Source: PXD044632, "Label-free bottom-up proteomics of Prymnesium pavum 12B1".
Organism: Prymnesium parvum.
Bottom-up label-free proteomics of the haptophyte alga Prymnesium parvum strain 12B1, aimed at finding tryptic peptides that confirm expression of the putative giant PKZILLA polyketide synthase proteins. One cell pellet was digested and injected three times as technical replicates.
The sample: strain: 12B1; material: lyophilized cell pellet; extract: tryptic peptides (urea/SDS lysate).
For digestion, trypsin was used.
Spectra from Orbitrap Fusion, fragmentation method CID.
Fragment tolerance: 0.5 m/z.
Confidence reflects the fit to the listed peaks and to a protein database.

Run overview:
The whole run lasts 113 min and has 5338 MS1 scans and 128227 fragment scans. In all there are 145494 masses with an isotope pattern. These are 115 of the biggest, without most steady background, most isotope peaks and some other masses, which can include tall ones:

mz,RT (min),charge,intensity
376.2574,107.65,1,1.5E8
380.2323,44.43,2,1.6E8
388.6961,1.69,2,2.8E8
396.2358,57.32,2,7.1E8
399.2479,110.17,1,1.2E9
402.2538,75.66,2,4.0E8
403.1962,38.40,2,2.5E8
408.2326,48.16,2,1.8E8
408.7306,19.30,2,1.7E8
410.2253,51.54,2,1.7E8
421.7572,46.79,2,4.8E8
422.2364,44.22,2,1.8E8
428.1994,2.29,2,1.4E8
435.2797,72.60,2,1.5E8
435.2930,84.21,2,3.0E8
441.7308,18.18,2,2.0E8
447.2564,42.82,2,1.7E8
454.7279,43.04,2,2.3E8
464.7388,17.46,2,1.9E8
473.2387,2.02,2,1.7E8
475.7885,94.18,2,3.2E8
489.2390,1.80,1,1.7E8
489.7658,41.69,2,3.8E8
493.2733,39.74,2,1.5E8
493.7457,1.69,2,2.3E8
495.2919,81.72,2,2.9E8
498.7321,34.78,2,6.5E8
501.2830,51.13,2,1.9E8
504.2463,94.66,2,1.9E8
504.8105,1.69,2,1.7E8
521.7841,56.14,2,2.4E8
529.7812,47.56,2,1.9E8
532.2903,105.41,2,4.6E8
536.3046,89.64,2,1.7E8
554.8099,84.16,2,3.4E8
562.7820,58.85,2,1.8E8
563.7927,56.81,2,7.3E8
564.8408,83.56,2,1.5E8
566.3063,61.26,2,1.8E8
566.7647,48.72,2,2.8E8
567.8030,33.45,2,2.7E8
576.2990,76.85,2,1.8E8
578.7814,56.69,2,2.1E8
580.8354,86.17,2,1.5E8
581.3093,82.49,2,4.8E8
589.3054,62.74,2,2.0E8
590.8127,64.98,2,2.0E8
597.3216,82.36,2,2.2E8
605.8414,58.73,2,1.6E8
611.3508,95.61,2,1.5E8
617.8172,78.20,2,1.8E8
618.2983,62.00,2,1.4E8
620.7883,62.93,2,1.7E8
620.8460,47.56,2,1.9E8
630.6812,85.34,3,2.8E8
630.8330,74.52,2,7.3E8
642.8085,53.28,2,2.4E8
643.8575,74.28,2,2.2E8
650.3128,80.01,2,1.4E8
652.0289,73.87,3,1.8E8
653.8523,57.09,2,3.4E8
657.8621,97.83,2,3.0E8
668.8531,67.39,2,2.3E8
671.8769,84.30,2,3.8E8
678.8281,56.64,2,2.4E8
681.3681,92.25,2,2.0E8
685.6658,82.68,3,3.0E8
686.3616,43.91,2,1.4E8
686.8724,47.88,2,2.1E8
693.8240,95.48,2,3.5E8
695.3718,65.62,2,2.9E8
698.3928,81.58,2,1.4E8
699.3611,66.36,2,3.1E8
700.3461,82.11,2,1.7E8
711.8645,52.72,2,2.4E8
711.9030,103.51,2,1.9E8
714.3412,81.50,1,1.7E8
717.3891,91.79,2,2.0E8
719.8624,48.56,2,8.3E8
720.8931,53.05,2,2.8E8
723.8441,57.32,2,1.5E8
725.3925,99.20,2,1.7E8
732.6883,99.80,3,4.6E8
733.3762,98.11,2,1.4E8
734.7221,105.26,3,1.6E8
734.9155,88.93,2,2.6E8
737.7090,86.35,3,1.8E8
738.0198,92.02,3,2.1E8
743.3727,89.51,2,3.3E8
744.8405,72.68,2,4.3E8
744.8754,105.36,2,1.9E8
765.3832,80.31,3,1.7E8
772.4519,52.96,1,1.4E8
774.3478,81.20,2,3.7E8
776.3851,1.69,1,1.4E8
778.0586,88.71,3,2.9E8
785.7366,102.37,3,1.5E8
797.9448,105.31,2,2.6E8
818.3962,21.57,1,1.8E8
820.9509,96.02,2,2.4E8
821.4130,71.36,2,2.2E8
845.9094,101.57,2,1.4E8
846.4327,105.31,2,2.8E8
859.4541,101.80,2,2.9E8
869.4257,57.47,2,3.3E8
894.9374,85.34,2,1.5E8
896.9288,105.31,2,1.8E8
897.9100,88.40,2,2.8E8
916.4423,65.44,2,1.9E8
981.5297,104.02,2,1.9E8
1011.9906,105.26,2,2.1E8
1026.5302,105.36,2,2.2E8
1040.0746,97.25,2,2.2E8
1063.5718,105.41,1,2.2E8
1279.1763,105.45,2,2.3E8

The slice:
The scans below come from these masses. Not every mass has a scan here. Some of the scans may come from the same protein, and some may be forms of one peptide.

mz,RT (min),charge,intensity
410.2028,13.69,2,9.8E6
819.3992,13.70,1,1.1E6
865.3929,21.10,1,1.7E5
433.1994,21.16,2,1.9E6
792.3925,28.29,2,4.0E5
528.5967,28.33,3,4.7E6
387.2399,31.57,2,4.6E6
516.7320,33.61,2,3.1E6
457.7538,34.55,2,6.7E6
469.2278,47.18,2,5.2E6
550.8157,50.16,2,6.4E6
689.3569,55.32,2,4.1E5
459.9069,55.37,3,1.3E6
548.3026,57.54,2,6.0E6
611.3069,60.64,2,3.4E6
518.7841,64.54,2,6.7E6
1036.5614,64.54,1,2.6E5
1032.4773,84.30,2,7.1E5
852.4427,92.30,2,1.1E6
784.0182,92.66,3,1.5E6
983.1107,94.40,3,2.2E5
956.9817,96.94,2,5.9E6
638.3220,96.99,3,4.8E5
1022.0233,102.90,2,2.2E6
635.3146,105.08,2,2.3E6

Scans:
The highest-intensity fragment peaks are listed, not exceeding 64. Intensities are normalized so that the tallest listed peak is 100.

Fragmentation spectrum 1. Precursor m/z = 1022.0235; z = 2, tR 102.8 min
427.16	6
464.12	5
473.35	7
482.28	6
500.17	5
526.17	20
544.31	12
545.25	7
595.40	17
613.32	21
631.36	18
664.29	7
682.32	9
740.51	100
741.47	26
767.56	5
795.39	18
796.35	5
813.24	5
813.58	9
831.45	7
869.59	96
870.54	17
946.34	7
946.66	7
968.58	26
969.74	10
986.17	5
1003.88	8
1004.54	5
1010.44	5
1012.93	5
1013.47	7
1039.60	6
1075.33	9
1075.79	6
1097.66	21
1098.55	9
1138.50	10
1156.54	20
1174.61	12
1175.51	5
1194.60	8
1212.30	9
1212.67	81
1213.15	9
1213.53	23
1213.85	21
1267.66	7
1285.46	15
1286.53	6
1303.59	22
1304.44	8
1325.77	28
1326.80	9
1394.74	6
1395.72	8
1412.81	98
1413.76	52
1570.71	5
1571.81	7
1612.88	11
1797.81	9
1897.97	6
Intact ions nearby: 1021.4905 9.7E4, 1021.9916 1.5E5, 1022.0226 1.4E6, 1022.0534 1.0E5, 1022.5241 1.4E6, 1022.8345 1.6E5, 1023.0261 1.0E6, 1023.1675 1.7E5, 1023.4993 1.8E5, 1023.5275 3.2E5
Fragment matches: 740.51 (y7) | 1412.81 (y13) | 869.59 (y8) | 1212.67 (y11) | 1413.76 (y13 iso1) | 1325.77 (y12) | 968.58 (y9) | 741.47 (y7 iso1) | 1303.59 (b12) | 613.32 (b6-H2O) | 1097.66 (y10) | 1156.54 (b11-H2O) | 631.36 (b6) | 870.54 (y8 iso1) | 1174.61 (b11) | 544.31 (y5) | 1612.88 (y15) | 969.74 (y9 iso1) | 1326.80 (y12 iso1) | 813.58 (b8-H2O) | 1797.81 (b17) | 1098.55 (y10 iso1) | 1395.72 (y13-NH3) | 1304.44 (b12 iso1) | 1194.60 (y11-H2O) | 946.34 (b9) | 473.35 (y4) | 831.45 (b8) | 1394.74 (y13-H2O) | 500.17 (b5-H2O) | 1570.71 (b15) | 1175.51 (b11 iso1)
Candidate peptides:
- EDVSSISIDEVEPVANIVK (99%)
Protein: Glutamate synthase [NADH] (AB1Y20_018047, A0AB34JQM8)

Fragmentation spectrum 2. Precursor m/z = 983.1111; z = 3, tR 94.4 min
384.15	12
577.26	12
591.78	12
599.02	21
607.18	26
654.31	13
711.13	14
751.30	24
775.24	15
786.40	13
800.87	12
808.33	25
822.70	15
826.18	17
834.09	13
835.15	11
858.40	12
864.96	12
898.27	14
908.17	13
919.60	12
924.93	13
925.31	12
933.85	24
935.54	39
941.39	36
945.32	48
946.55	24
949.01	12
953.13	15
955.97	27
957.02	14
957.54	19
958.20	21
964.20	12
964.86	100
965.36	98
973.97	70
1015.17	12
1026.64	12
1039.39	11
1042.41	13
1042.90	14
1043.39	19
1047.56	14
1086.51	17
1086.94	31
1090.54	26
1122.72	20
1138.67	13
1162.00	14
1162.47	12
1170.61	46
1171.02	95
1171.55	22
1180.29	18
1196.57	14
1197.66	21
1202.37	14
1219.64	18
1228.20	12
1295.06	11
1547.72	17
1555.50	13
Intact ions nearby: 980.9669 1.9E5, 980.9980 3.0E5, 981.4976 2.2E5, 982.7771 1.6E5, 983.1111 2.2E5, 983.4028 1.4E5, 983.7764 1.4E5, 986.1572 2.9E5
Fragment matches: 1171.02 (y24++) | 1086.94 (y22++) | 607.18 (b6) | 808.33 (y15++) | 599.02 (y11++) | 1043.39 (y21++) | 775.24 (b8) | 1196.57 (y11) | 1202.37 (b25++ or b14-NH3) | 864.96 (y16++) | 1228.20 (y25++) | 1162.47 (b13) | 858.40 (y8-NH3)
Candidate peptides:
- GGC(cam)GC(cam)DPASGDGAGILTGM(ox)PHSFLAGALQR isolated at M+1 (90%)
Protein: Glutamate synthase [NADH] (AB1Y20_018047, A0AB34JQM8)

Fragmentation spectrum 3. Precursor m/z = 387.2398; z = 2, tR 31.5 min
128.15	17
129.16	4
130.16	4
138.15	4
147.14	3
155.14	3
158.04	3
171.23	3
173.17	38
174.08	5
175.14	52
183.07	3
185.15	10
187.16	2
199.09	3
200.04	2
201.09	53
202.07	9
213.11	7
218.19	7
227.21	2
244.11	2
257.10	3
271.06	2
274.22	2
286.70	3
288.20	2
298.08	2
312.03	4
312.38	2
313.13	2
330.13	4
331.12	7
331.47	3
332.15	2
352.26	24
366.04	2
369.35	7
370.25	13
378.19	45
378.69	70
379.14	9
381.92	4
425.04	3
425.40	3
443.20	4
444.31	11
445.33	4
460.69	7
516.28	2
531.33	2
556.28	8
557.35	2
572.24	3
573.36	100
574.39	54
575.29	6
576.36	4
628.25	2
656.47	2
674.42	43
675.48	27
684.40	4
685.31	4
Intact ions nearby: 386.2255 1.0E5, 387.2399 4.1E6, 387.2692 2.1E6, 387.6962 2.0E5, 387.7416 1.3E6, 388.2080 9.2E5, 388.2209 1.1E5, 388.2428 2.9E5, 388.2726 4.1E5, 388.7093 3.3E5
Fragment matches: 573.36 (y5) | 378.69 (prec-H2O++) | 201.09 (b2) | 674.42 (y6) | 173.17 (a2) | 444.31 (y4) | 556.28 (b5) | 218.19 (y2) | 445.33 (y4 iso1) | 330.13 (b3) | 443.20 (b4) | 147.14 (y1) | 183.07 (b2-H2O) | 656.47 (y6-H2O) | 557.35 (b5 iso1)
Candidate peptides:
- VTELIAK (45%)
- VTEIIAK (45%)
I/L variants: identical fragment masses.
Protein: Glutamate synthase [NADH] (AB1Y20_018047, A0AB34JQM8)

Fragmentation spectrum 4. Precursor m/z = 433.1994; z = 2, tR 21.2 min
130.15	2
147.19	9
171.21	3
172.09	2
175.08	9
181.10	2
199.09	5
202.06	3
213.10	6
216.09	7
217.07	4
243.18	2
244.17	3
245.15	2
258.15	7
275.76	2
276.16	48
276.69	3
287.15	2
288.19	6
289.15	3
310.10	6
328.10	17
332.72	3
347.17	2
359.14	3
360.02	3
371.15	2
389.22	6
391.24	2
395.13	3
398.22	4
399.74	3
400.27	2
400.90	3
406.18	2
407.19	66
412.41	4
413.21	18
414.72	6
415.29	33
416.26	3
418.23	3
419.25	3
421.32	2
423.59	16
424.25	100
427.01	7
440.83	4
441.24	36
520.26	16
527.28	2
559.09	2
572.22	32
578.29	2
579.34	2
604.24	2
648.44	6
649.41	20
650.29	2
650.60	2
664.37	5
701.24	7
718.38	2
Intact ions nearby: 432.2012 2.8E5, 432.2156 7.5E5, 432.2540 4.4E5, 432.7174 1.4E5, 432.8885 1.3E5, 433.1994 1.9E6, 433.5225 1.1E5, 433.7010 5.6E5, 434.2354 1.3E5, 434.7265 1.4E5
Fragment matches: 424.25 (prec-H2O++) | 407.19 (y3) | 276.16 (y2) | 441.24 (b4-H2O) | 572.22 (b5-H2O) | 649.41 (y5) | 328.10 (b3-H2O) | 520.26 (y4) | 147.19 (y1) | 701.24 (b6-H2O) | 258.15 (y2-H2O) | 389.22 (y3-H2O) | 199.09 (b2-H2O) | 718.38 (y6-H2O) | 650.29 (y5 iso1)
Candidate peptides:
- ESELMEK (99%)
Protein: Glutamate synthase [NADH] (AB1Y20_018047, A0AB34JQM8)

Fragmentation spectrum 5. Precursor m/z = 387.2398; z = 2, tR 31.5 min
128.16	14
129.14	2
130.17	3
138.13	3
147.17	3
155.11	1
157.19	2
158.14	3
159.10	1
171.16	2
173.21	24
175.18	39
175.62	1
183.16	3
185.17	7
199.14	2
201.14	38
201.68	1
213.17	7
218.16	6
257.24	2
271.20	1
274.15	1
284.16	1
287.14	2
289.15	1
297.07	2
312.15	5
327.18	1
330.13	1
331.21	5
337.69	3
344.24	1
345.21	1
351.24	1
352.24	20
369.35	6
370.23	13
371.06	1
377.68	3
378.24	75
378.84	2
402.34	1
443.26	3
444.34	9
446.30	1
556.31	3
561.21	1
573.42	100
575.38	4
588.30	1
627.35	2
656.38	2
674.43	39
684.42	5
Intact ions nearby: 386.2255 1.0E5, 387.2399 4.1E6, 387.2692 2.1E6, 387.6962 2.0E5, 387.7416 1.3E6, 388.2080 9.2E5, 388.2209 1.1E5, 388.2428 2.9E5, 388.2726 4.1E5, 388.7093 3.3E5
Fragment matches: 573.42 (y5) | 378.24 (prec-H2O++) | 674.43 (y6) | 201.14 (b2) | 173.21 (a2) | 444.34 (y4) | 218.16 (y2) | 312.15 (b3-H2O) | 331.21 (y3) | 147.17 (y1) | 130.17 (y1-NH3) | 443.26 (b4) | 183.16 (b2-H2O) | 337.69 (y6++) | 627.35 (b6) | 656.38 (y6-H2O)
Candidate peptides:
- VTELIAK (45%)
- VTEIIAK (45%)
I/L variants: identical fragment masses.
Protein: Glutamate synthase [NADH] (AB1Y20_018047, A0AB34JQM8)

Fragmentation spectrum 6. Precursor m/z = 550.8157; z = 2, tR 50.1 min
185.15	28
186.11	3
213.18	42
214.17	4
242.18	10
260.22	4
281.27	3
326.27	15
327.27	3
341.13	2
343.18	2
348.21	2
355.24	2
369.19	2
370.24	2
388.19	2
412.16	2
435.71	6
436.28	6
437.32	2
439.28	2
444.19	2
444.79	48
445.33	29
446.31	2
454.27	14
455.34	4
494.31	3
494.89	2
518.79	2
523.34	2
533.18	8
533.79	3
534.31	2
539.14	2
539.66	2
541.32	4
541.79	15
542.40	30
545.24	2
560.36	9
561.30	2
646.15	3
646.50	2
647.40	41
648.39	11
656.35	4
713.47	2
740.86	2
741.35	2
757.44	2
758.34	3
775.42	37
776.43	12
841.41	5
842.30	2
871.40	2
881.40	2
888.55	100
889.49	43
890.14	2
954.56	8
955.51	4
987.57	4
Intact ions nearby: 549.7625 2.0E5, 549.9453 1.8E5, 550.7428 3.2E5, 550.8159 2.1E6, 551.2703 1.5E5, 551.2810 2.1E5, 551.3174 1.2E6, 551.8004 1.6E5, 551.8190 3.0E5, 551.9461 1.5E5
Fragment matches: 888.55 (y8) | 444.79 (y8++) | 889.49 (y8 iso1) | 213.18 (b2) | 647.40 (y6) | 775.42 (y7) | 445.33 (y4) | 185.15 (a2) | 326.27 (b3) | 541.79 (prec-H2O++) | 454.27 (b4) | 776.43 (y7 iso1) | 648.39 (y6 iso1) | 242.18 (y2-H2O) | 560.36 (y5) | 954.56 (b9) | 436.28 (b4-H2O) | 841.41 (b8) | 541.32 (b5) | 955.51 (b9 iso1) | 656.35 (b6) | 260.22 (y2) | 987.57 (y9) | 455.34 (b4 iso1) | 494.31 (y9++) | 758.34 (y7-NH3) | 561.30 (y5 iso1) | 871.40 (y8-NH3) | 842.30 (b8 iso1) | 446.31 (y4 iso1)
Candidate peptides:
- IVLQSDGQLK (99%)
Protein: Glutamate synthase [NADH] (AB1Y20_018047, A0AB34JQM8)

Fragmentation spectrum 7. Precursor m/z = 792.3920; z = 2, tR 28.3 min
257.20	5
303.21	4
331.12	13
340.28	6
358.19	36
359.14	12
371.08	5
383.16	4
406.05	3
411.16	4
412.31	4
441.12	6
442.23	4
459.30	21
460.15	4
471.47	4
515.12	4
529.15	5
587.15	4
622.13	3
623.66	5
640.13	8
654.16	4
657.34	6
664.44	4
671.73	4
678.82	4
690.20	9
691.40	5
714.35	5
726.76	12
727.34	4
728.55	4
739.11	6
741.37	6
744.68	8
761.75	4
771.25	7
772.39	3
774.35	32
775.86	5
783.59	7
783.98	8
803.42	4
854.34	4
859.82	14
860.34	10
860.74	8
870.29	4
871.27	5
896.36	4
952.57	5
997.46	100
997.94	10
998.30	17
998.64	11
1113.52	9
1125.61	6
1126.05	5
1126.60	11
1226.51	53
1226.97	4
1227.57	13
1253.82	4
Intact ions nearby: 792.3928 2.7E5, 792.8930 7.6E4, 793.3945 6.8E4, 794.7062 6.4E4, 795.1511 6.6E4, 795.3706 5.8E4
Fragment matches: 997.46 (y11) | 1226.51 (b13) | 358.19 (y4) | 459.30 (b5) | 331.12 (b3) | 359.14 (y4 iso1) | 726.76 (y16++) | 1113.52 (b12) | 657.34 (y7) | 1125.61 (y12) | 741.37 (b8) | 340.28 (y4-H2O) | 441.12 (b5-H2O) | 371.08 (b4-NH3) | 714.35 (y8) | 460.15 (b5 iso1) | 587.15 (b6) | 303.21 (a3) | 870.29 (b9)
Candidate peptides:
- MAQGAKPGEGGELPGGK (99%)
Protein: Glutamate synthase [NADH] (AB1Y20_018047, A0AB34JQM8)

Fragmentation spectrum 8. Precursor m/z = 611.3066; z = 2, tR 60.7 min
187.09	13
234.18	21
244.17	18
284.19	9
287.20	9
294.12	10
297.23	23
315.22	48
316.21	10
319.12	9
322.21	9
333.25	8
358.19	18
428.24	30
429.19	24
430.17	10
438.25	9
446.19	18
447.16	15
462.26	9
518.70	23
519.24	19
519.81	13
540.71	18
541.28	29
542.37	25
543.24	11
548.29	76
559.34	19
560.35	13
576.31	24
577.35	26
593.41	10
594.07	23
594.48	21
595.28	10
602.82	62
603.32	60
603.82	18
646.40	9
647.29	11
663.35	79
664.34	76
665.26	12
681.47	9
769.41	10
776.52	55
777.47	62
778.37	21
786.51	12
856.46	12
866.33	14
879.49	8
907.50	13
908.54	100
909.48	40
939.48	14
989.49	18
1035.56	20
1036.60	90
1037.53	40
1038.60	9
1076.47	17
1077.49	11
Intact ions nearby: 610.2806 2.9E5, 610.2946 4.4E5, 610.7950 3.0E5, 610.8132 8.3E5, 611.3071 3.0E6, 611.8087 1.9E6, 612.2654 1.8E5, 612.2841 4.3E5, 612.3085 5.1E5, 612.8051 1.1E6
Fragment matches: 663.35 (y6) | 776.52 (y7) | 315.22 (b4) | 428.24 (b5-H2O) | 541.28 (b6-H2O) | 576.31 (y5) | 297.23 (b4-H2O) | 234.18 (y2) | 1035.56 (y10) | 559.34 (b6) | 446.19 (b5) | 244.17 (b3) | 187.09 (b2) | 907.50 (y8) | 287.20 (a4) | 646.40 (b7) | 462.26 (y4) | 333.25 (y3)
Candidate peptides:
- SVGAMLSNEVSK (99%)
Protein: Glutamate synthase [NADH] (AB1Y20_018047, A0AB34JQM8)

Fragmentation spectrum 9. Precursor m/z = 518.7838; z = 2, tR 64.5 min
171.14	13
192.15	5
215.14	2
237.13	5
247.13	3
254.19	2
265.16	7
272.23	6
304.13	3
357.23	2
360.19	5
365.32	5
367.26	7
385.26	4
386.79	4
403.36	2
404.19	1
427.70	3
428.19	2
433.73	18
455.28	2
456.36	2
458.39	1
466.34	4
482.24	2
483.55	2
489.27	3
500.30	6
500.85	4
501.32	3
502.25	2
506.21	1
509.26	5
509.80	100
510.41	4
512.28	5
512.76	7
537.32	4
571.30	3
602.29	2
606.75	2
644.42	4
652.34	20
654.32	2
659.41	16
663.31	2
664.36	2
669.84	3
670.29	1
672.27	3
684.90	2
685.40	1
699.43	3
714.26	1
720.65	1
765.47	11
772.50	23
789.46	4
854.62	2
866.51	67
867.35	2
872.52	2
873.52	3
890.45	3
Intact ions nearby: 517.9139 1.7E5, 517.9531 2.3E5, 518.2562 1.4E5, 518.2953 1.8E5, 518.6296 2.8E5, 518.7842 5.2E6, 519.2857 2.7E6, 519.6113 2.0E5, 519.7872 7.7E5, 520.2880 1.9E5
Fragment matches: 509.80 (prec-H2O++) | 866.51 (y8) | 652.34 (y6) | 433.73 (y8++) | 171.14 (b2) | 765.47 (y7) | 367.26 (b4-H2O) | 272.23 (b3) | 500.30 (b5) | 365.32 (y3) | 385.26 (b4) | 466.34 (y4) | 537.32 (y5) | 644.42 (a7) | 890.45 (b9) | 571.30 (b6) | 254.19 (b3-H2O) | 867.35 (y8 iso1)
Candidate peptides:
- AVTLDATFAK (99%)
Protein: Glutamate synthase [NADH] (AB1Y20_018047, A0AB34JQM8)

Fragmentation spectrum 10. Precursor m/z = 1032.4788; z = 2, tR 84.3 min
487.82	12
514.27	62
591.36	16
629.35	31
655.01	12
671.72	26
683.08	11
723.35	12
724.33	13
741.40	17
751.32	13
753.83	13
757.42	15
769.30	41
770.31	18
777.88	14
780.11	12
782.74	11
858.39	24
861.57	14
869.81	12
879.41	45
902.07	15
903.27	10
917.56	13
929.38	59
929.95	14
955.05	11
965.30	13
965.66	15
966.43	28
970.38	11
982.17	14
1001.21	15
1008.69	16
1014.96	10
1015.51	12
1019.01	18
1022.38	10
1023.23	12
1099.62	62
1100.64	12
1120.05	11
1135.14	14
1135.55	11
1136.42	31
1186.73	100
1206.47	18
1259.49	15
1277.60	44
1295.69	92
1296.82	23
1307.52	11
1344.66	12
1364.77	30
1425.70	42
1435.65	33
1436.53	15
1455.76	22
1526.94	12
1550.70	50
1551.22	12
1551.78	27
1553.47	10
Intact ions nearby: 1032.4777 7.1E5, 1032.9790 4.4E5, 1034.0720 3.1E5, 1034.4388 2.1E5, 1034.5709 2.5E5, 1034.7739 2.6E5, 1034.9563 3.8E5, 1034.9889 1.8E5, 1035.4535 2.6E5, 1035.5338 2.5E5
Fragment matches: 1295.69 (y12) | 1099.62 (y10) | 514.27 (y4) | 929.38 (y8) | 1550.70 (b14) | 769.30 (b6) | 1435.65 (b13) | 629.35 (y5) | 858.39 (y7) | 1296.82 (y12 iso1) | 1455.76 (y13) | 770.31 (b6 iso1) | 1206.47 (b11) | 1436.53 (b13 iso1) | 757.42 (y6) | 751.32 (b6-H2O) | 965.30 (b8) | 1100.64 (y10 iso1) | 1307.52 (b12) | 1135.55 (b10) | 1022.38 (b9)
Candidate peptides:
- C(pyrocam)HLNTC(cam)PVGIATQDPELR (70%)
Protein: Glutamate synthase [NADH] (AB1Y20_018047, A0AB34JQM8), if the peptide is right

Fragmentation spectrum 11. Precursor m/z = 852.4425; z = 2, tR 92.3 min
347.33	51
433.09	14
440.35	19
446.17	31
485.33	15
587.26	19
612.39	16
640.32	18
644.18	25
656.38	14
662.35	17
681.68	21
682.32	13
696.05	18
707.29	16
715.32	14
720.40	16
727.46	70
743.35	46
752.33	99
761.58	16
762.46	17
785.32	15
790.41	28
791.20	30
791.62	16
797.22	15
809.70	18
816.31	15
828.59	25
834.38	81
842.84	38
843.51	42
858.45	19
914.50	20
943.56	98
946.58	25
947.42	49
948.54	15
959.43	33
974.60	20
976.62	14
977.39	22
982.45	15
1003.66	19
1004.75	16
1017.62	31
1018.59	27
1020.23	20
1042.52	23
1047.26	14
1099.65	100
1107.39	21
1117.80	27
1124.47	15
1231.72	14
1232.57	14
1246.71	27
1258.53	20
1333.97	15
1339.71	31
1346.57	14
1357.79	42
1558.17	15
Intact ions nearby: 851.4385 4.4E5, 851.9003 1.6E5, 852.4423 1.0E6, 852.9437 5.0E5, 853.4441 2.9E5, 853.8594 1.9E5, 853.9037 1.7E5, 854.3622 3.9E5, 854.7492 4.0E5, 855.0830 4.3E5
Fragment matches: 1099.65 (y11) | 752.33 (y15++) | 943.56 (y9) | 727.46 (y7) | 347.33 (y3) | 1357.79 (b14) | 843.51 (prec-H2O++) | 959.43 (b10-H2O) | 1339.71 (b14-H2O) | 446.17 (y4) | 1246.71 (y12) | 644.18 (b7-H2O) | 828.59 (y8) | 1042.52 (y10) | 977.39 (b10) | 1258.53 (b13) | 587.26 (b6-H2O) | 858.45 (b9-H2O) | 440.35 (b5-H2O) | 696.05 (y14++) | 662.35 (b7) | 612.39 (y6-H2O)
Candidate peptides:
- EALGSM(ox)GVDTPLAVLSK (99%)
Protein: Glutamate synthase [NADH] (AB1Y20_018047, A0AB34JQM8)

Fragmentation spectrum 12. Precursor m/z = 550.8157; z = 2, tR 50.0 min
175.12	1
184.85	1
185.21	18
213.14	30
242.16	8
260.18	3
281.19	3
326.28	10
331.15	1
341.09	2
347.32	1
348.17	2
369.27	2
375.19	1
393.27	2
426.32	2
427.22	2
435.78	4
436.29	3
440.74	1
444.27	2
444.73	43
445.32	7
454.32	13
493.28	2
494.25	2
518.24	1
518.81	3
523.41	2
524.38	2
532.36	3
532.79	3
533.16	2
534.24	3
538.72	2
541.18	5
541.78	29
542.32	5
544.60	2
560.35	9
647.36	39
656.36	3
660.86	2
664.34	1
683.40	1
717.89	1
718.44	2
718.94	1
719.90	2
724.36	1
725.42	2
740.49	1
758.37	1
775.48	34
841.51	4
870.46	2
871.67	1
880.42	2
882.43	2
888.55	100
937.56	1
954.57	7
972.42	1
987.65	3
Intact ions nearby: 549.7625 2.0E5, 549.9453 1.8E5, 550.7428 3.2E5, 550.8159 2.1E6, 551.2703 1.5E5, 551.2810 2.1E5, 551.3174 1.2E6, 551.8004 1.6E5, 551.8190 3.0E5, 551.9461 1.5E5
The same precursor as scan 6 and at about the same time. The peaks in common include scan 6's y4, y5, y6, y7, y8, y8++, y9 and y9++.
Fragment matches: 888.55 (y8) | 444.73 (y8++) | 647.36 (y6) | 775.48 (y7) | 213.14 (b2) | 541.78 (prec-H2O++) | 185.21 (a2) | 454.32 (b4) | 326.28 (b3) | 560.35 (y5) | 242.16 (y2-H2O) | 954.57 (b9) | 445.32 (y4) | 435.78 (y8-H2O++) | 841.51 (b8) | 656.36 (b6) | 260.18 (y2) | 987.65 (y9) | 436.29 (b4-H2O) | 494.25 (y9++) | 523.41 (b5-H2O) | 426.32 (a4)
Candidate peptides:
- IVLQSDGQLK (99%)
Protein: Glutamate synthase [NADH] (AB1Y20_018047, A0AB34JQM8)

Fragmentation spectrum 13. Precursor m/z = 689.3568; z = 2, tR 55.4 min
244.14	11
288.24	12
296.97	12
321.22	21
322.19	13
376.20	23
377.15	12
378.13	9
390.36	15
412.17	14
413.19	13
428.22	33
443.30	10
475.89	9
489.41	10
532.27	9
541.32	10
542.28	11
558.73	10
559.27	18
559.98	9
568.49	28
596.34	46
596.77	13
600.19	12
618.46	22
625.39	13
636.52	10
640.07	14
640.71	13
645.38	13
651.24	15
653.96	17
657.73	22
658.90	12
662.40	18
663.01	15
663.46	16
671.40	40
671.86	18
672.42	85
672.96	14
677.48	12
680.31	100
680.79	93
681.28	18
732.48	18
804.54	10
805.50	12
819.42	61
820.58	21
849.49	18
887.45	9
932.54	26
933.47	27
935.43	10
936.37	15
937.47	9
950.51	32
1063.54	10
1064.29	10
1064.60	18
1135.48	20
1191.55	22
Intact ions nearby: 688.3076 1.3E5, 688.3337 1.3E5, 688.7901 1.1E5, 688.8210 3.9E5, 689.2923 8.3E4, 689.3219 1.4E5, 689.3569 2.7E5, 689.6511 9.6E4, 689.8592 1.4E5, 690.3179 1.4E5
Compared with scan 8, the neutral mass is about 156.10 Da heavier. The peaks in common include scan 8's b3 and b6. Shifted by that mass: that scan's y2 to 390.36 (y3 here), y3 to 489.41 (y4 here), y4 to 618.46 (y5 here), y5 to 732.48 (y6 here), y6 to 819.42 (y7 here).
Fragment matches: 680.31 (prec-H2O++) | 819.42 (y7) | 596.34 (y11++) | 428.22 (b5-H2O) | 932.54 (y8) | 618.46 (y5) | 1191.55 (y11) | 820.58 (y7 iso1) | 559.27 (b6) | 732.48 (y6) | 390.36 (y3) | 244.14 (b3) | 541.32 (b6-H2O) | 1063.54 (y9) | 489.41 (y4) | 532.27 (y9++)
Candidate peptides:
- SVGAMLSNEVSKR (99%)
Protein: Glutamate synthase [NADH] (AB1Y20_018047, A0AB34JQM8)

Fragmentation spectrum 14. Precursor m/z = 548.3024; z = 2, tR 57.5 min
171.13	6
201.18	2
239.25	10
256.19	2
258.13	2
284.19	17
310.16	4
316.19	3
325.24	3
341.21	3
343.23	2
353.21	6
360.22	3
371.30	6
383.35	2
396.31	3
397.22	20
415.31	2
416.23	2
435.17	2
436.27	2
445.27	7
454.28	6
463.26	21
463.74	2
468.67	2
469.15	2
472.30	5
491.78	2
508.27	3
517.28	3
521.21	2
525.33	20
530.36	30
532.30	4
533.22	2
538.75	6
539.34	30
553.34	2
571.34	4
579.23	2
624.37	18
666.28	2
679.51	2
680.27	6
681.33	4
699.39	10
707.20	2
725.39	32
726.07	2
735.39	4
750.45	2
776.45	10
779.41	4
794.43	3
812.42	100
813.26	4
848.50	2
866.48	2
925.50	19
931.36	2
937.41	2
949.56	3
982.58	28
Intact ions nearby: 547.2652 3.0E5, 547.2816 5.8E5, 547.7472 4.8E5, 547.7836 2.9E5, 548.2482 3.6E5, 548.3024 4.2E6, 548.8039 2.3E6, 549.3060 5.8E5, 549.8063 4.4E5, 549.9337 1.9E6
Fragment matches: 812.42 (y7) | 725.39 (y6) | 539.34 (prec-H2O++) | 982.58 (y9) | 463.26 (y8++) | 525.33 (y4) | 397.22 (y3) | 925.50 (y8) | 624.37 (y5) | 284.19 (b3) | 699.39 (b7) | 454.28 (b5-H2O) | 371.30 (b4) | 353.21 (b4-H2O) | 171.13 (b2) | 472.30 (b5) | 571.34 (b6) | 310.16 (y2) | 813.26 (y7 iso1) | 949.56 (b9) | 508.27 (y4-NH3) | 794.43 (y7-H2O) | 491.78 (y9++) | 343.23 (a4) | 553.34 (b6-H2O) | 256.19 (a3)
Candidate peptides:
- IGISTVQSYK (99%)
Protein: Glutamate synthase [NADH] (AB1Y20_018047, A0AB34JQM8)

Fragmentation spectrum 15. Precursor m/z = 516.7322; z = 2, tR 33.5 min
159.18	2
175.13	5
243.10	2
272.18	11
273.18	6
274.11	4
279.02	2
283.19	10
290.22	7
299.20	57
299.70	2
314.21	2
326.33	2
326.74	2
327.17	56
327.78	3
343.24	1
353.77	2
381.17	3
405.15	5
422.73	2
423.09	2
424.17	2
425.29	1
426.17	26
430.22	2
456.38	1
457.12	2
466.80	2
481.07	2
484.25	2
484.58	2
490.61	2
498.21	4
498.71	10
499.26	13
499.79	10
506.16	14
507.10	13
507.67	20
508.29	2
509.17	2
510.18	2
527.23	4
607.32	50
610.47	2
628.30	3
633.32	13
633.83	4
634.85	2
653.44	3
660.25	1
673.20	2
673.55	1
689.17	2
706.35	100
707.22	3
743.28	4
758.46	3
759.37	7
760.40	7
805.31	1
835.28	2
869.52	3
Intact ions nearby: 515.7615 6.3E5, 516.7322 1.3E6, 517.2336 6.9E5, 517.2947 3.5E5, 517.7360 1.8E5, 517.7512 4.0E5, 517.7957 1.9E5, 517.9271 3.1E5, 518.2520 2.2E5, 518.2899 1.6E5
Fragment matches: 706.35 (y6) | 299.20 (a2) | 327.17 (b2) | 607.32 (y5) | 426.17 (b3) | 507.67 (prec-H2O++) | 506.16 (y4) | 499.26 (a4) | 272.18 (y2-H2O) | 290.22 (y2) | 405.15 (y3) | 175.13 (y1) | 527.23 (b4) | 743.28 (b6) | 869.52 (y7) | 628.30 (b5) | 707.22 (y6 iso1)
Candidate peptides:
- YYVTTDDR (99%)
Protein: Glutamate synthase [NADH] (AB1Y20_018047, A0AB34JQM8)

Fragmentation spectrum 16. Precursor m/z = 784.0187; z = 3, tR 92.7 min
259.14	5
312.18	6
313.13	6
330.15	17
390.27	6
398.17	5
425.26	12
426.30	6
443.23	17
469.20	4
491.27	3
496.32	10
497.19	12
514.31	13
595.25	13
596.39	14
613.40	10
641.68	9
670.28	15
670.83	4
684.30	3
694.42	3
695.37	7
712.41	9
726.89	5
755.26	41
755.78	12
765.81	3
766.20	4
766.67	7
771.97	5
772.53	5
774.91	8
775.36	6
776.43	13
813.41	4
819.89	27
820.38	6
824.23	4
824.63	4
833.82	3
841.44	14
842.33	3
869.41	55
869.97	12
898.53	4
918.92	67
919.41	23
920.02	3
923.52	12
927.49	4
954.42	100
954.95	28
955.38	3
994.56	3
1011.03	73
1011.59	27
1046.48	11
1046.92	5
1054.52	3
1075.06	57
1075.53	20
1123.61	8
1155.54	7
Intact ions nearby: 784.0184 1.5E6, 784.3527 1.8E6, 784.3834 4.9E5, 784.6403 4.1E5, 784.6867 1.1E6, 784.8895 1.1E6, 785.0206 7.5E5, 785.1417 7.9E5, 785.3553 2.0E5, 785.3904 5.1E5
Fragment matches: 954.42 (y18++) | 1011.03 (y19++) | 918.92 (y17++) | 1075.06 (y21++) | 869.41 (y16++) | 755.26 (y14++) | 1011.59 (b11) | 819.89 (y15++) | 443.23 (b5) | 330.15 (b4) | 670.28 (y12++) | 841.44 (b9) | 596.39 (b7-NH3) | 595.25 (b7-H2O) | 514.31 (b6) | 425.26 (b5-H2O) | 497.19 (b6-NH3 or b11-H2O++) | 1046.48 (y20++) | 613.40 (b7) | 496.32 (b6-H2O) | 641.68 (y11++) | 712.41 (b8) | 695.37 (b8-NH3) | 312.18 (b4-H2O) | 390.27 (y4) | 259.14 (b3) | 726.89 (y13++) | 898.53 (b10) | 813.41 (y7) | 842.33 (b9 iso1) | 684.30 (y6) | 833.82 (b17++) | 994.56 (b11-NH3) | 694.42 (b8-H2O)
Candidate peptides:
- NSGALAVVEGIGDHGC(cam)EYMTGGR (99%)
Protein: Glutamate synthase [NADH] (AB1Y20_018047, A0AB34JQM8)

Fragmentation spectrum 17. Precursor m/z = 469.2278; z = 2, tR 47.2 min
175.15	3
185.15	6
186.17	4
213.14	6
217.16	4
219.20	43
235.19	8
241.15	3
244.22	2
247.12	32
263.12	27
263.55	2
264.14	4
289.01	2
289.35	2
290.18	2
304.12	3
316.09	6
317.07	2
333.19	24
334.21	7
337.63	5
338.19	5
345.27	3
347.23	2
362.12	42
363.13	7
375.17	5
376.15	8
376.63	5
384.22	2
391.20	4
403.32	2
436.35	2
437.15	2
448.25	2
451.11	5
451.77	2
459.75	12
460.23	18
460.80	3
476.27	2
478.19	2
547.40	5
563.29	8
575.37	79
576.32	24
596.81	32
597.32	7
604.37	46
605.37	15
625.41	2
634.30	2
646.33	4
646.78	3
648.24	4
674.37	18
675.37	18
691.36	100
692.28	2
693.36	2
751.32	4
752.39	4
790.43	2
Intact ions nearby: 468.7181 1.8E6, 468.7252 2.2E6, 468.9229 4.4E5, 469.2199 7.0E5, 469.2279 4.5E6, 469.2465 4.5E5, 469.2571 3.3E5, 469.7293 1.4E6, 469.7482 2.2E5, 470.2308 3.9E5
Fragment matches: 691.36 (y6) | 219.20 (a2) | 247.12 (b2) | 460.23 (prec-H2O++) | 674.37 (y6-NH3) | 563.29 (y4) | 375.17 (b4) | 648.24 (b6) | 175.15 (y1) | 304.12 (b3) | 634.30 (y5) | 790.43 (y7) | 290.18 (y2) | 403.32 (y3) | 692.28 (y6 iso1)
Candidate peptides:
- FVGAC(cam)LDR (99%)
Protein: Glutamate synthase [NADH] (AB1Y20_018047, A0AB34JQM8)

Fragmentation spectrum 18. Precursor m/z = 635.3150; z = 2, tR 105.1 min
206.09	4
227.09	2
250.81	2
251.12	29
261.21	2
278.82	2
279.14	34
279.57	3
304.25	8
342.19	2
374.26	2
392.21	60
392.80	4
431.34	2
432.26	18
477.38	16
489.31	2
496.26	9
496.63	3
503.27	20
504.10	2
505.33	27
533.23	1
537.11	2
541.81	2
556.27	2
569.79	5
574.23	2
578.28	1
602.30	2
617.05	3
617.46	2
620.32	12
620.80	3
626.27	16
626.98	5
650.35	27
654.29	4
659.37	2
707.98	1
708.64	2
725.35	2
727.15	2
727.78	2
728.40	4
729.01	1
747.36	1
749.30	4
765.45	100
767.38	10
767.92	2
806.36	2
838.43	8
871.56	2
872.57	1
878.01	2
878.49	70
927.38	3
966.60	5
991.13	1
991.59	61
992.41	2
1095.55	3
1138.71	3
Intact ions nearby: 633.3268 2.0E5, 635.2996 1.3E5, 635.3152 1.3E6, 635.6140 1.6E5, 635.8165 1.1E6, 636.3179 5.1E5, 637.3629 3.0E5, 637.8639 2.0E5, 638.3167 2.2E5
Fragment matches: 765.45 (y6) | 878.49 (y7) | 991.59 (y8) | 392.21 (b3) | 279.14 (b2) | 251.12 (a2) | 650.35 (y5) | 505.33 (b4) | 503.27 (y4) | 432.26 (y3) | 477.38 (a4) | 626.27 (prec-H2O++) | 620.32 (b5) | 767.38 (b6) | 496.26 (y8++) | 304.25 (y2) | 838.43 (b7) | 966.60 (b8) | 569.79 (y9++) | 749.30 (b6-H2O) | 1138.71 (y9) | 1095.55 (b9) | 374.26 (b3-H2O) | 261.21 (b2-H2O) | 992.41 (y8 iso1) | 504.10 (y4 iso1)
Candidate peptides:
- MFLIDFAQER (99%)
Protein: Glutamate synthase [NADH] (AB1Y20_018047, A0AB34JQM8)

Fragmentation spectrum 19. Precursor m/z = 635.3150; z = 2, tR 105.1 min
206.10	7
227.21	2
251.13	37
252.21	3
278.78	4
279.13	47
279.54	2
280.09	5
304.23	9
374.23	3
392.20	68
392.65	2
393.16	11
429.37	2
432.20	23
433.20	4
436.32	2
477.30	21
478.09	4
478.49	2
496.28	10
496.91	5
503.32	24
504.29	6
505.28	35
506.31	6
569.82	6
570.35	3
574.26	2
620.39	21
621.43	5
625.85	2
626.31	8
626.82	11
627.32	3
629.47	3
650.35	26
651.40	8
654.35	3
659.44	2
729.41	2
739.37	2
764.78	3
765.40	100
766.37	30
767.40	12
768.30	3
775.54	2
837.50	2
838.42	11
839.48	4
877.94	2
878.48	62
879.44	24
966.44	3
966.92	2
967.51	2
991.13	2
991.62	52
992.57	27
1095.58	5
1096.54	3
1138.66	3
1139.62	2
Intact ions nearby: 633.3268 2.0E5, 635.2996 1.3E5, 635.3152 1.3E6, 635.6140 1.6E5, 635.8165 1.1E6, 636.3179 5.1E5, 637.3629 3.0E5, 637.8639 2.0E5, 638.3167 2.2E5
Same precursor as scan 18 and at about the same time. Shared peaks include scan 18's y4, y5, y6, y7, y8, y8++, y9 and y9++.
Fragment matches: 765.40 (y6) | 392.20 (b3) | 878.48 (y7) | 991.62 (y8) | 279.13 (b2) | 251.13 (a2) | 505.28 (b4) | 766.37 (y6 iso1) | 992.57 (y8 iso1) | 650.35 (y5) | 503.32 (y4) | 879.44 (y7 iso1) | 432.20 (y3) | 477.30 (a4) | 620.39 (b5) | 838.42 (b7) | 496.28 (y8++) | 304.23 (y2) | 626.31 (prec-H2O++) | 651.40 (y5 iso1) | 506.31 (b4 iso1) | 569.82 (y9++) | 504.29 (y4 iso1) | 621.43 (b5 iso1) | 1095.58 (b9) | 839.48 (b7 iso1) | 433.20 (y3 iso1) | 966.44 (b8) | 374.23 (b3-H2O) | 1096.54 (b9 iso1) | 1138.66 (y9) | 1139.62 (y9 iso1)
Candidate peptides:
- MFLIDFAQER (99%)
Protein: Glutamate synthase [NADH] (AB1Y20_018047, A0AB34JQM8)

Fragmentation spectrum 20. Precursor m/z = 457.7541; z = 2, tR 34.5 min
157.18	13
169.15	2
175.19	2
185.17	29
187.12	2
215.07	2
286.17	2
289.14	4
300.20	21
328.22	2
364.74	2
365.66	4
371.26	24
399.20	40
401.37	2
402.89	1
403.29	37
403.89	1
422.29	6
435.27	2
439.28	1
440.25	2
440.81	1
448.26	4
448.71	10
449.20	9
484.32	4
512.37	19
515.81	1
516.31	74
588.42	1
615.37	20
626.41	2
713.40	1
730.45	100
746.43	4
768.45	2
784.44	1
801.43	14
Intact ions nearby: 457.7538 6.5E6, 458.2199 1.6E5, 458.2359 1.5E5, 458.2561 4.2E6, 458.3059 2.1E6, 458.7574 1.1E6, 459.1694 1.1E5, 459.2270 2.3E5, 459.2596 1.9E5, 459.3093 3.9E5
Fragment matches: 730.45 (y6) | 516.31 (y4) | 399.20 (b4) | 403.29 (y3) | 185.17 (b2) | 371.26 (a4) | 300.20 (b3) | 615.37 (y5) | 512.37 (b5) | 801.43 (y7) | 157.18 (a2 or y1-H2O) | 448.71 (prec-H2O++) | 289.14 (y2) | 484.32 (a5) | 365.66 (y6++) | 626.41 (b6) | 175.19 (y1)
Candidate peptides:
- IADVINNR (99%)
Protein: Glutamate synthase [NADH] (AB1Y20_018047, A0AB34JQM8)

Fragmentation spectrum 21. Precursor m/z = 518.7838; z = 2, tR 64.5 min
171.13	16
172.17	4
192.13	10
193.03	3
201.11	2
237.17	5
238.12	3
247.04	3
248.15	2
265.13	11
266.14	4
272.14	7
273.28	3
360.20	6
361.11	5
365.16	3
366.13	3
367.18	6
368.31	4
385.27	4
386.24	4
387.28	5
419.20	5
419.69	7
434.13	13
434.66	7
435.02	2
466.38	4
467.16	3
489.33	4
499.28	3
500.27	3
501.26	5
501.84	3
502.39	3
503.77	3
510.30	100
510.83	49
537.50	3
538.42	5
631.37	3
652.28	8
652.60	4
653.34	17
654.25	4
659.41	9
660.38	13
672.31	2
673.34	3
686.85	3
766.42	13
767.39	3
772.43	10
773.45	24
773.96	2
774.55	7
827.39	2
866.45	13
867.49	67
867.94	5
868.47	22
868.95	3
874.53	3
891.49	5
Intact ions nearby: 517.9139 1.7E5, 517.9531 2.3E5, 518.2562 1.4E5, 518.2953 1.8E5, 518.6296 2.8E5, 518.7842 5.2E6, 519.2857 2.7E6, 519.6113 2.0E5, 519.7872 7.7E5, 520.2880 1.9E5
Same precursor as scan 9 and at about the same time. Recurring here: that scan's b2, b3, b4, y3, y4, y6, y8 and y8++.
Fragment matches: 171.13 (b2) | 434.13 (y8++) | 866.45 (y8) | 652.28 (y6) | 272.14 (b3) | 367.18 (b4-H2O) | 385.27 (b4) | 466.38 (y4) | 365.16 (y3) | 201.11 (y2-NH3) | 672.31 (b7)
Candidate peptides:
- AVTLDATFAK (99%)
Protein: Glutamate synthase [NADH] (AB1Y20_018047, A0AB34JQM8)

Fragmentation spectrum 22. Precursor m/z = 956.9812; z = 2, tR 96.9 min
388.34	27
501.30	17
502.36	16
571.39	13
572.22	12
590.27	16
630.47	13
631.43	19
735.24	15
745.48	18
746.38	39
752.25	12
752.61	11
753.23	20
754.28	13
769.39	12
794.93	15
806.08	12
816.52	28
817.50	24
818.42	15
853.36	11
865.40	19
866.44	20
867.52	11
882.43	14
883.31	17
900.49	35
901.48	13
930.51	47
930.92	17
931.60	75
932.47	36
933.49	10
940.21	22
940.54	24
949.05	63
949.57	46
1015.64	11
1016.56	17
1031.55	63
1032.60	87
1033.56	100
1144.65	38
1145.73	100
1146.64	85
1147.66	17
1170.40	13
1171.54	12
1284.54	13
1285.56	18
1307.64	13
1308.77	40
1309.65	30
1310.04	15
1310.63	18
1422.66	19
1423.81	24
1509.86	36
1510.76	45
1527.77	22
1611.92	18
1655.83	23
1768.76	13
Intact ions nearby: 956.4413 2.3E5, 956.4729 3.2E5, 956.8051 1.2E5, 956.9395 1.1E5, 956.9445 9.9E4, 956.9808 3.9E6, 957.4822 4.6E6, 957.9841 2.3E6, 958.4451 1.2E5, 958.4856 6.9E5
Fragment matches: 1031.55 (y9) | 930.51 (y8) | 1144.65 (y10) | 816.52 (y7) | 388.34 (y3) | 865.40 (b8-NH3) | 745.48 (y6) | 501.30 (y4) | 882.43 (b8) | 1307.64 (y11) | 630.47 (y5) | 769.39 (b7) | 752.25 (b7-NH3)
Candidate peptides:
- FGVTSNYLTNADELQIK (99%)
Protein: Glutamate synthase [NADH] (AB1Y20_018047, A0AB34JQM8)

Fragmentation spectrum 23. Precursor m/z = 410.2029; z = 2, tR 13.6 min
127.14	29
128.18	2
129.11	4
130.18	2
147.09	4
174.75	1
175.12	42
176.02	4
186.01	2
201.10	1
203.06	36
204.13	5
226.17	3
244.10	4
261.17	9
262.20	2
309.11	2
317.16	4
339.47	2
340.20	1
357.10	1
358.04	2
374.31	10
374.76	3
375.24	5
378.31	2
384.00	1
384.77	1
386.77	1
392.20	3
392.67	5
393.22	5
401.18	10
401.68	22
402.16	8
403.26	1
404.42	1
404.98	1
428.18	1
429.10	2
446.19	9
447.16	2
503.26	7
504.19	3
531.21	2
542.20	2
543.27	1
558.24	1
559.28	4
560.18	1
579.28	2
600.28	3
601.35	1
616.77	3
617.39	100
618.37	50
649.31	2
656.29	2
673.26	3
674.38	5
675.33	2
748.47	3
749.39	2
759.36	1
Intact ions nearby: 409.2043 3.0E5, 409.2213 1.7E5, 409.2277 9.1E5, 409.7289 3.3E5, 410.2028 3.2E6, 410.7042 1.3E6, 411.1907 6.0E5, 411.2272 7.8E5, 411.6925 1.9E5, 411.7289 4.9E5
Fragment matches: 617.39 (y6) | 618.37 (y6 iso1) | 175.12 (a2) | 203.06 (b2) | 374.31 (y4) | 401.18 (prec-H2O++) | 446.19 (b4) | 261.17 (y3) | 503.26 (y5) | 204.13 (y2) | 244.10 (y3-NH3) | 317.16 (b3) | 559.28 (b5) | 147.09 (y1) | 129.11 (y1-H2O) | 673.26 (b7) | 748.47 (y7) | 374.76 (y7++) | 600.28 (y6-NH3) | 504.19 (y5 iso1) | 656.29 (b7-NH3) | 447.16 (b4 iso1) | 560.18 (b5 iso1)
Candidate peptides:
- AMNELGGK (99%)
Protein: Glutamate synthase [NADH] (AB1Y20_018047, A0AB34JQM8)

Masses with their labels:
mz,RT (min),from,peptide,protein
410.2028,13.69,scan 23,AMNELGGK,Glutamate synthase [NADH] (A0AB34JQM8)
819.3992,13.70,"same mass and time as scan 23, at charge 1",AMNELGGK,Glutamate synthase [NADH] (A0AB34JQM8)
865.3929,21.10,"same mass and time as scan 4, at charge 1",ESELMEK,Glutamate synthase [NADH] (A0AB34JQM8)
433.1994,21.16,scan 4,ESELMEK,Glutamate synthase [NADH] (A0AB34JQM8)
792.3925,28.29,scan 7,MAQGAKPGEGGELPGGK,Glutamate synthase [NADH] (A0AB34JQM8)
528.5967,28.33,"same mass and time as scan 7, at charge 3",MAQGAKPGEGGELPGGK,Glutamate synthase [NADH] (A0AB34JQM8)
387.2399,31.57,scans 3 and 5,VTELIAK (I or L uncertain),Glutamate synthase [NADH] (A0AB34JQM8)
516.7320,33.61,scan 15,YYVTTDDR,Glutamate synthase [NADH] (A0AB34JQM8)
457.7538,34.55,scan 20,IADVINNR,Glutamate synthase [NADH] (A0AB34JQM8)
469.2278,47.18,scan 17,FVGAC(cam)LDR,Glutamate synthase [NADH] (A0AB34JQM8)
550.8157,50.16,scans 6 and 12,IVLQSDGQLK,Glutamate synthase [NADH] (A0AB34JQM8)
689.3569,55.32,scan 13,SVGAMLSNEVSKR,Glutamate synthase [NADH] (A0AB34JQM8)
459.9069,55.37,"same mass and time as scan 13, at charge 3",SVGAMLSNEVSKR,Glutamate synthase [NADH] (A0AB34JQM8)
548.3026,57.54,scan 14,IGISTVQSYK,Glutamate synthase [NADH] (A0AB34JQM8)
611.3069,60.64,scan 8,SVGAMLSNEVSK,Glutamate synthase [NADH] (A0AB34JQM8)
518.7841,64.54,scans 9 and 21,AVTLDATFAK,Glutamate synthase [NADH] (A0AB34JQM8)
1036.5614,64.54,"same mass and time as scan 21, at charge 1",AVTLDATFAK,Glutamate synthase [NADH] (A0AB34JQM8)
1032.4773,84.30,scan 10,C(pyrocam)HLNTC(cam)PVGIATQDPELR (uncertain),"Glutamate synthase [NADH] (A0AB34JQM8), if the peptide is right"
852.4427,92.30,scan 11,EALGSM(ox)GVDTPLAVLSK,Glutamate synthase [NADH] (A0AB34JQM8)
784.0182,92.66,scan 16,NSGALAVVEGIGDHGC(cam)EYMTGGR,Glutamate synthase [NADH] (A0AB34JQM8)
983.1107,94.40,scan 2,GGC(cam)GC(cam)DPASGDGAGILTGM(ox)PHSFLAGALQR isolated at M+1,Glutamate synthase [NADH] (A0AB34JQM8)
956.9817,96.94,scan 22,FGVTSNYLTNADELQIK,Glutamate synthase [NADH] (A0AB34JQM8)
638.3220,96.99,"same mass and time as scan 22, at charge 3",FGVTSNYLTNADELQIK,Glutamate synthase [NADH] (A0AB34JQM8)
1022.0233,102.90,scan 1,EDVSSISIDEVEPVANIVK,Glutamate synthase [NADH] (A0AB34JQM8)
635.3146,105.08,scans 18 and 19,MFLIDFAQER,Glutamate synthase [NADH] (A0AB34JQM8)

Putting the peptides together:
- Scans 1, 2, 3, 4, 5, 6, 7, 8, 9, 11, 12, 13, 14, 15, 16, 17, 18, 19, 20, 21, 22 and 23: 18 peptides of Glutamate synthase [NADH] (AB1Y20_018047, A0AB34JQM8). These scans cover residues 83-112, 395-402, 410-417, 446-455, 529-545, 623-632, 747-753, 769-778, 895-913, 936-943, 972-1012, 1122-1131, 1297-1304, 1307-1319 and 1419-1441 of its 1551 residues. Scan 10 may belong here too.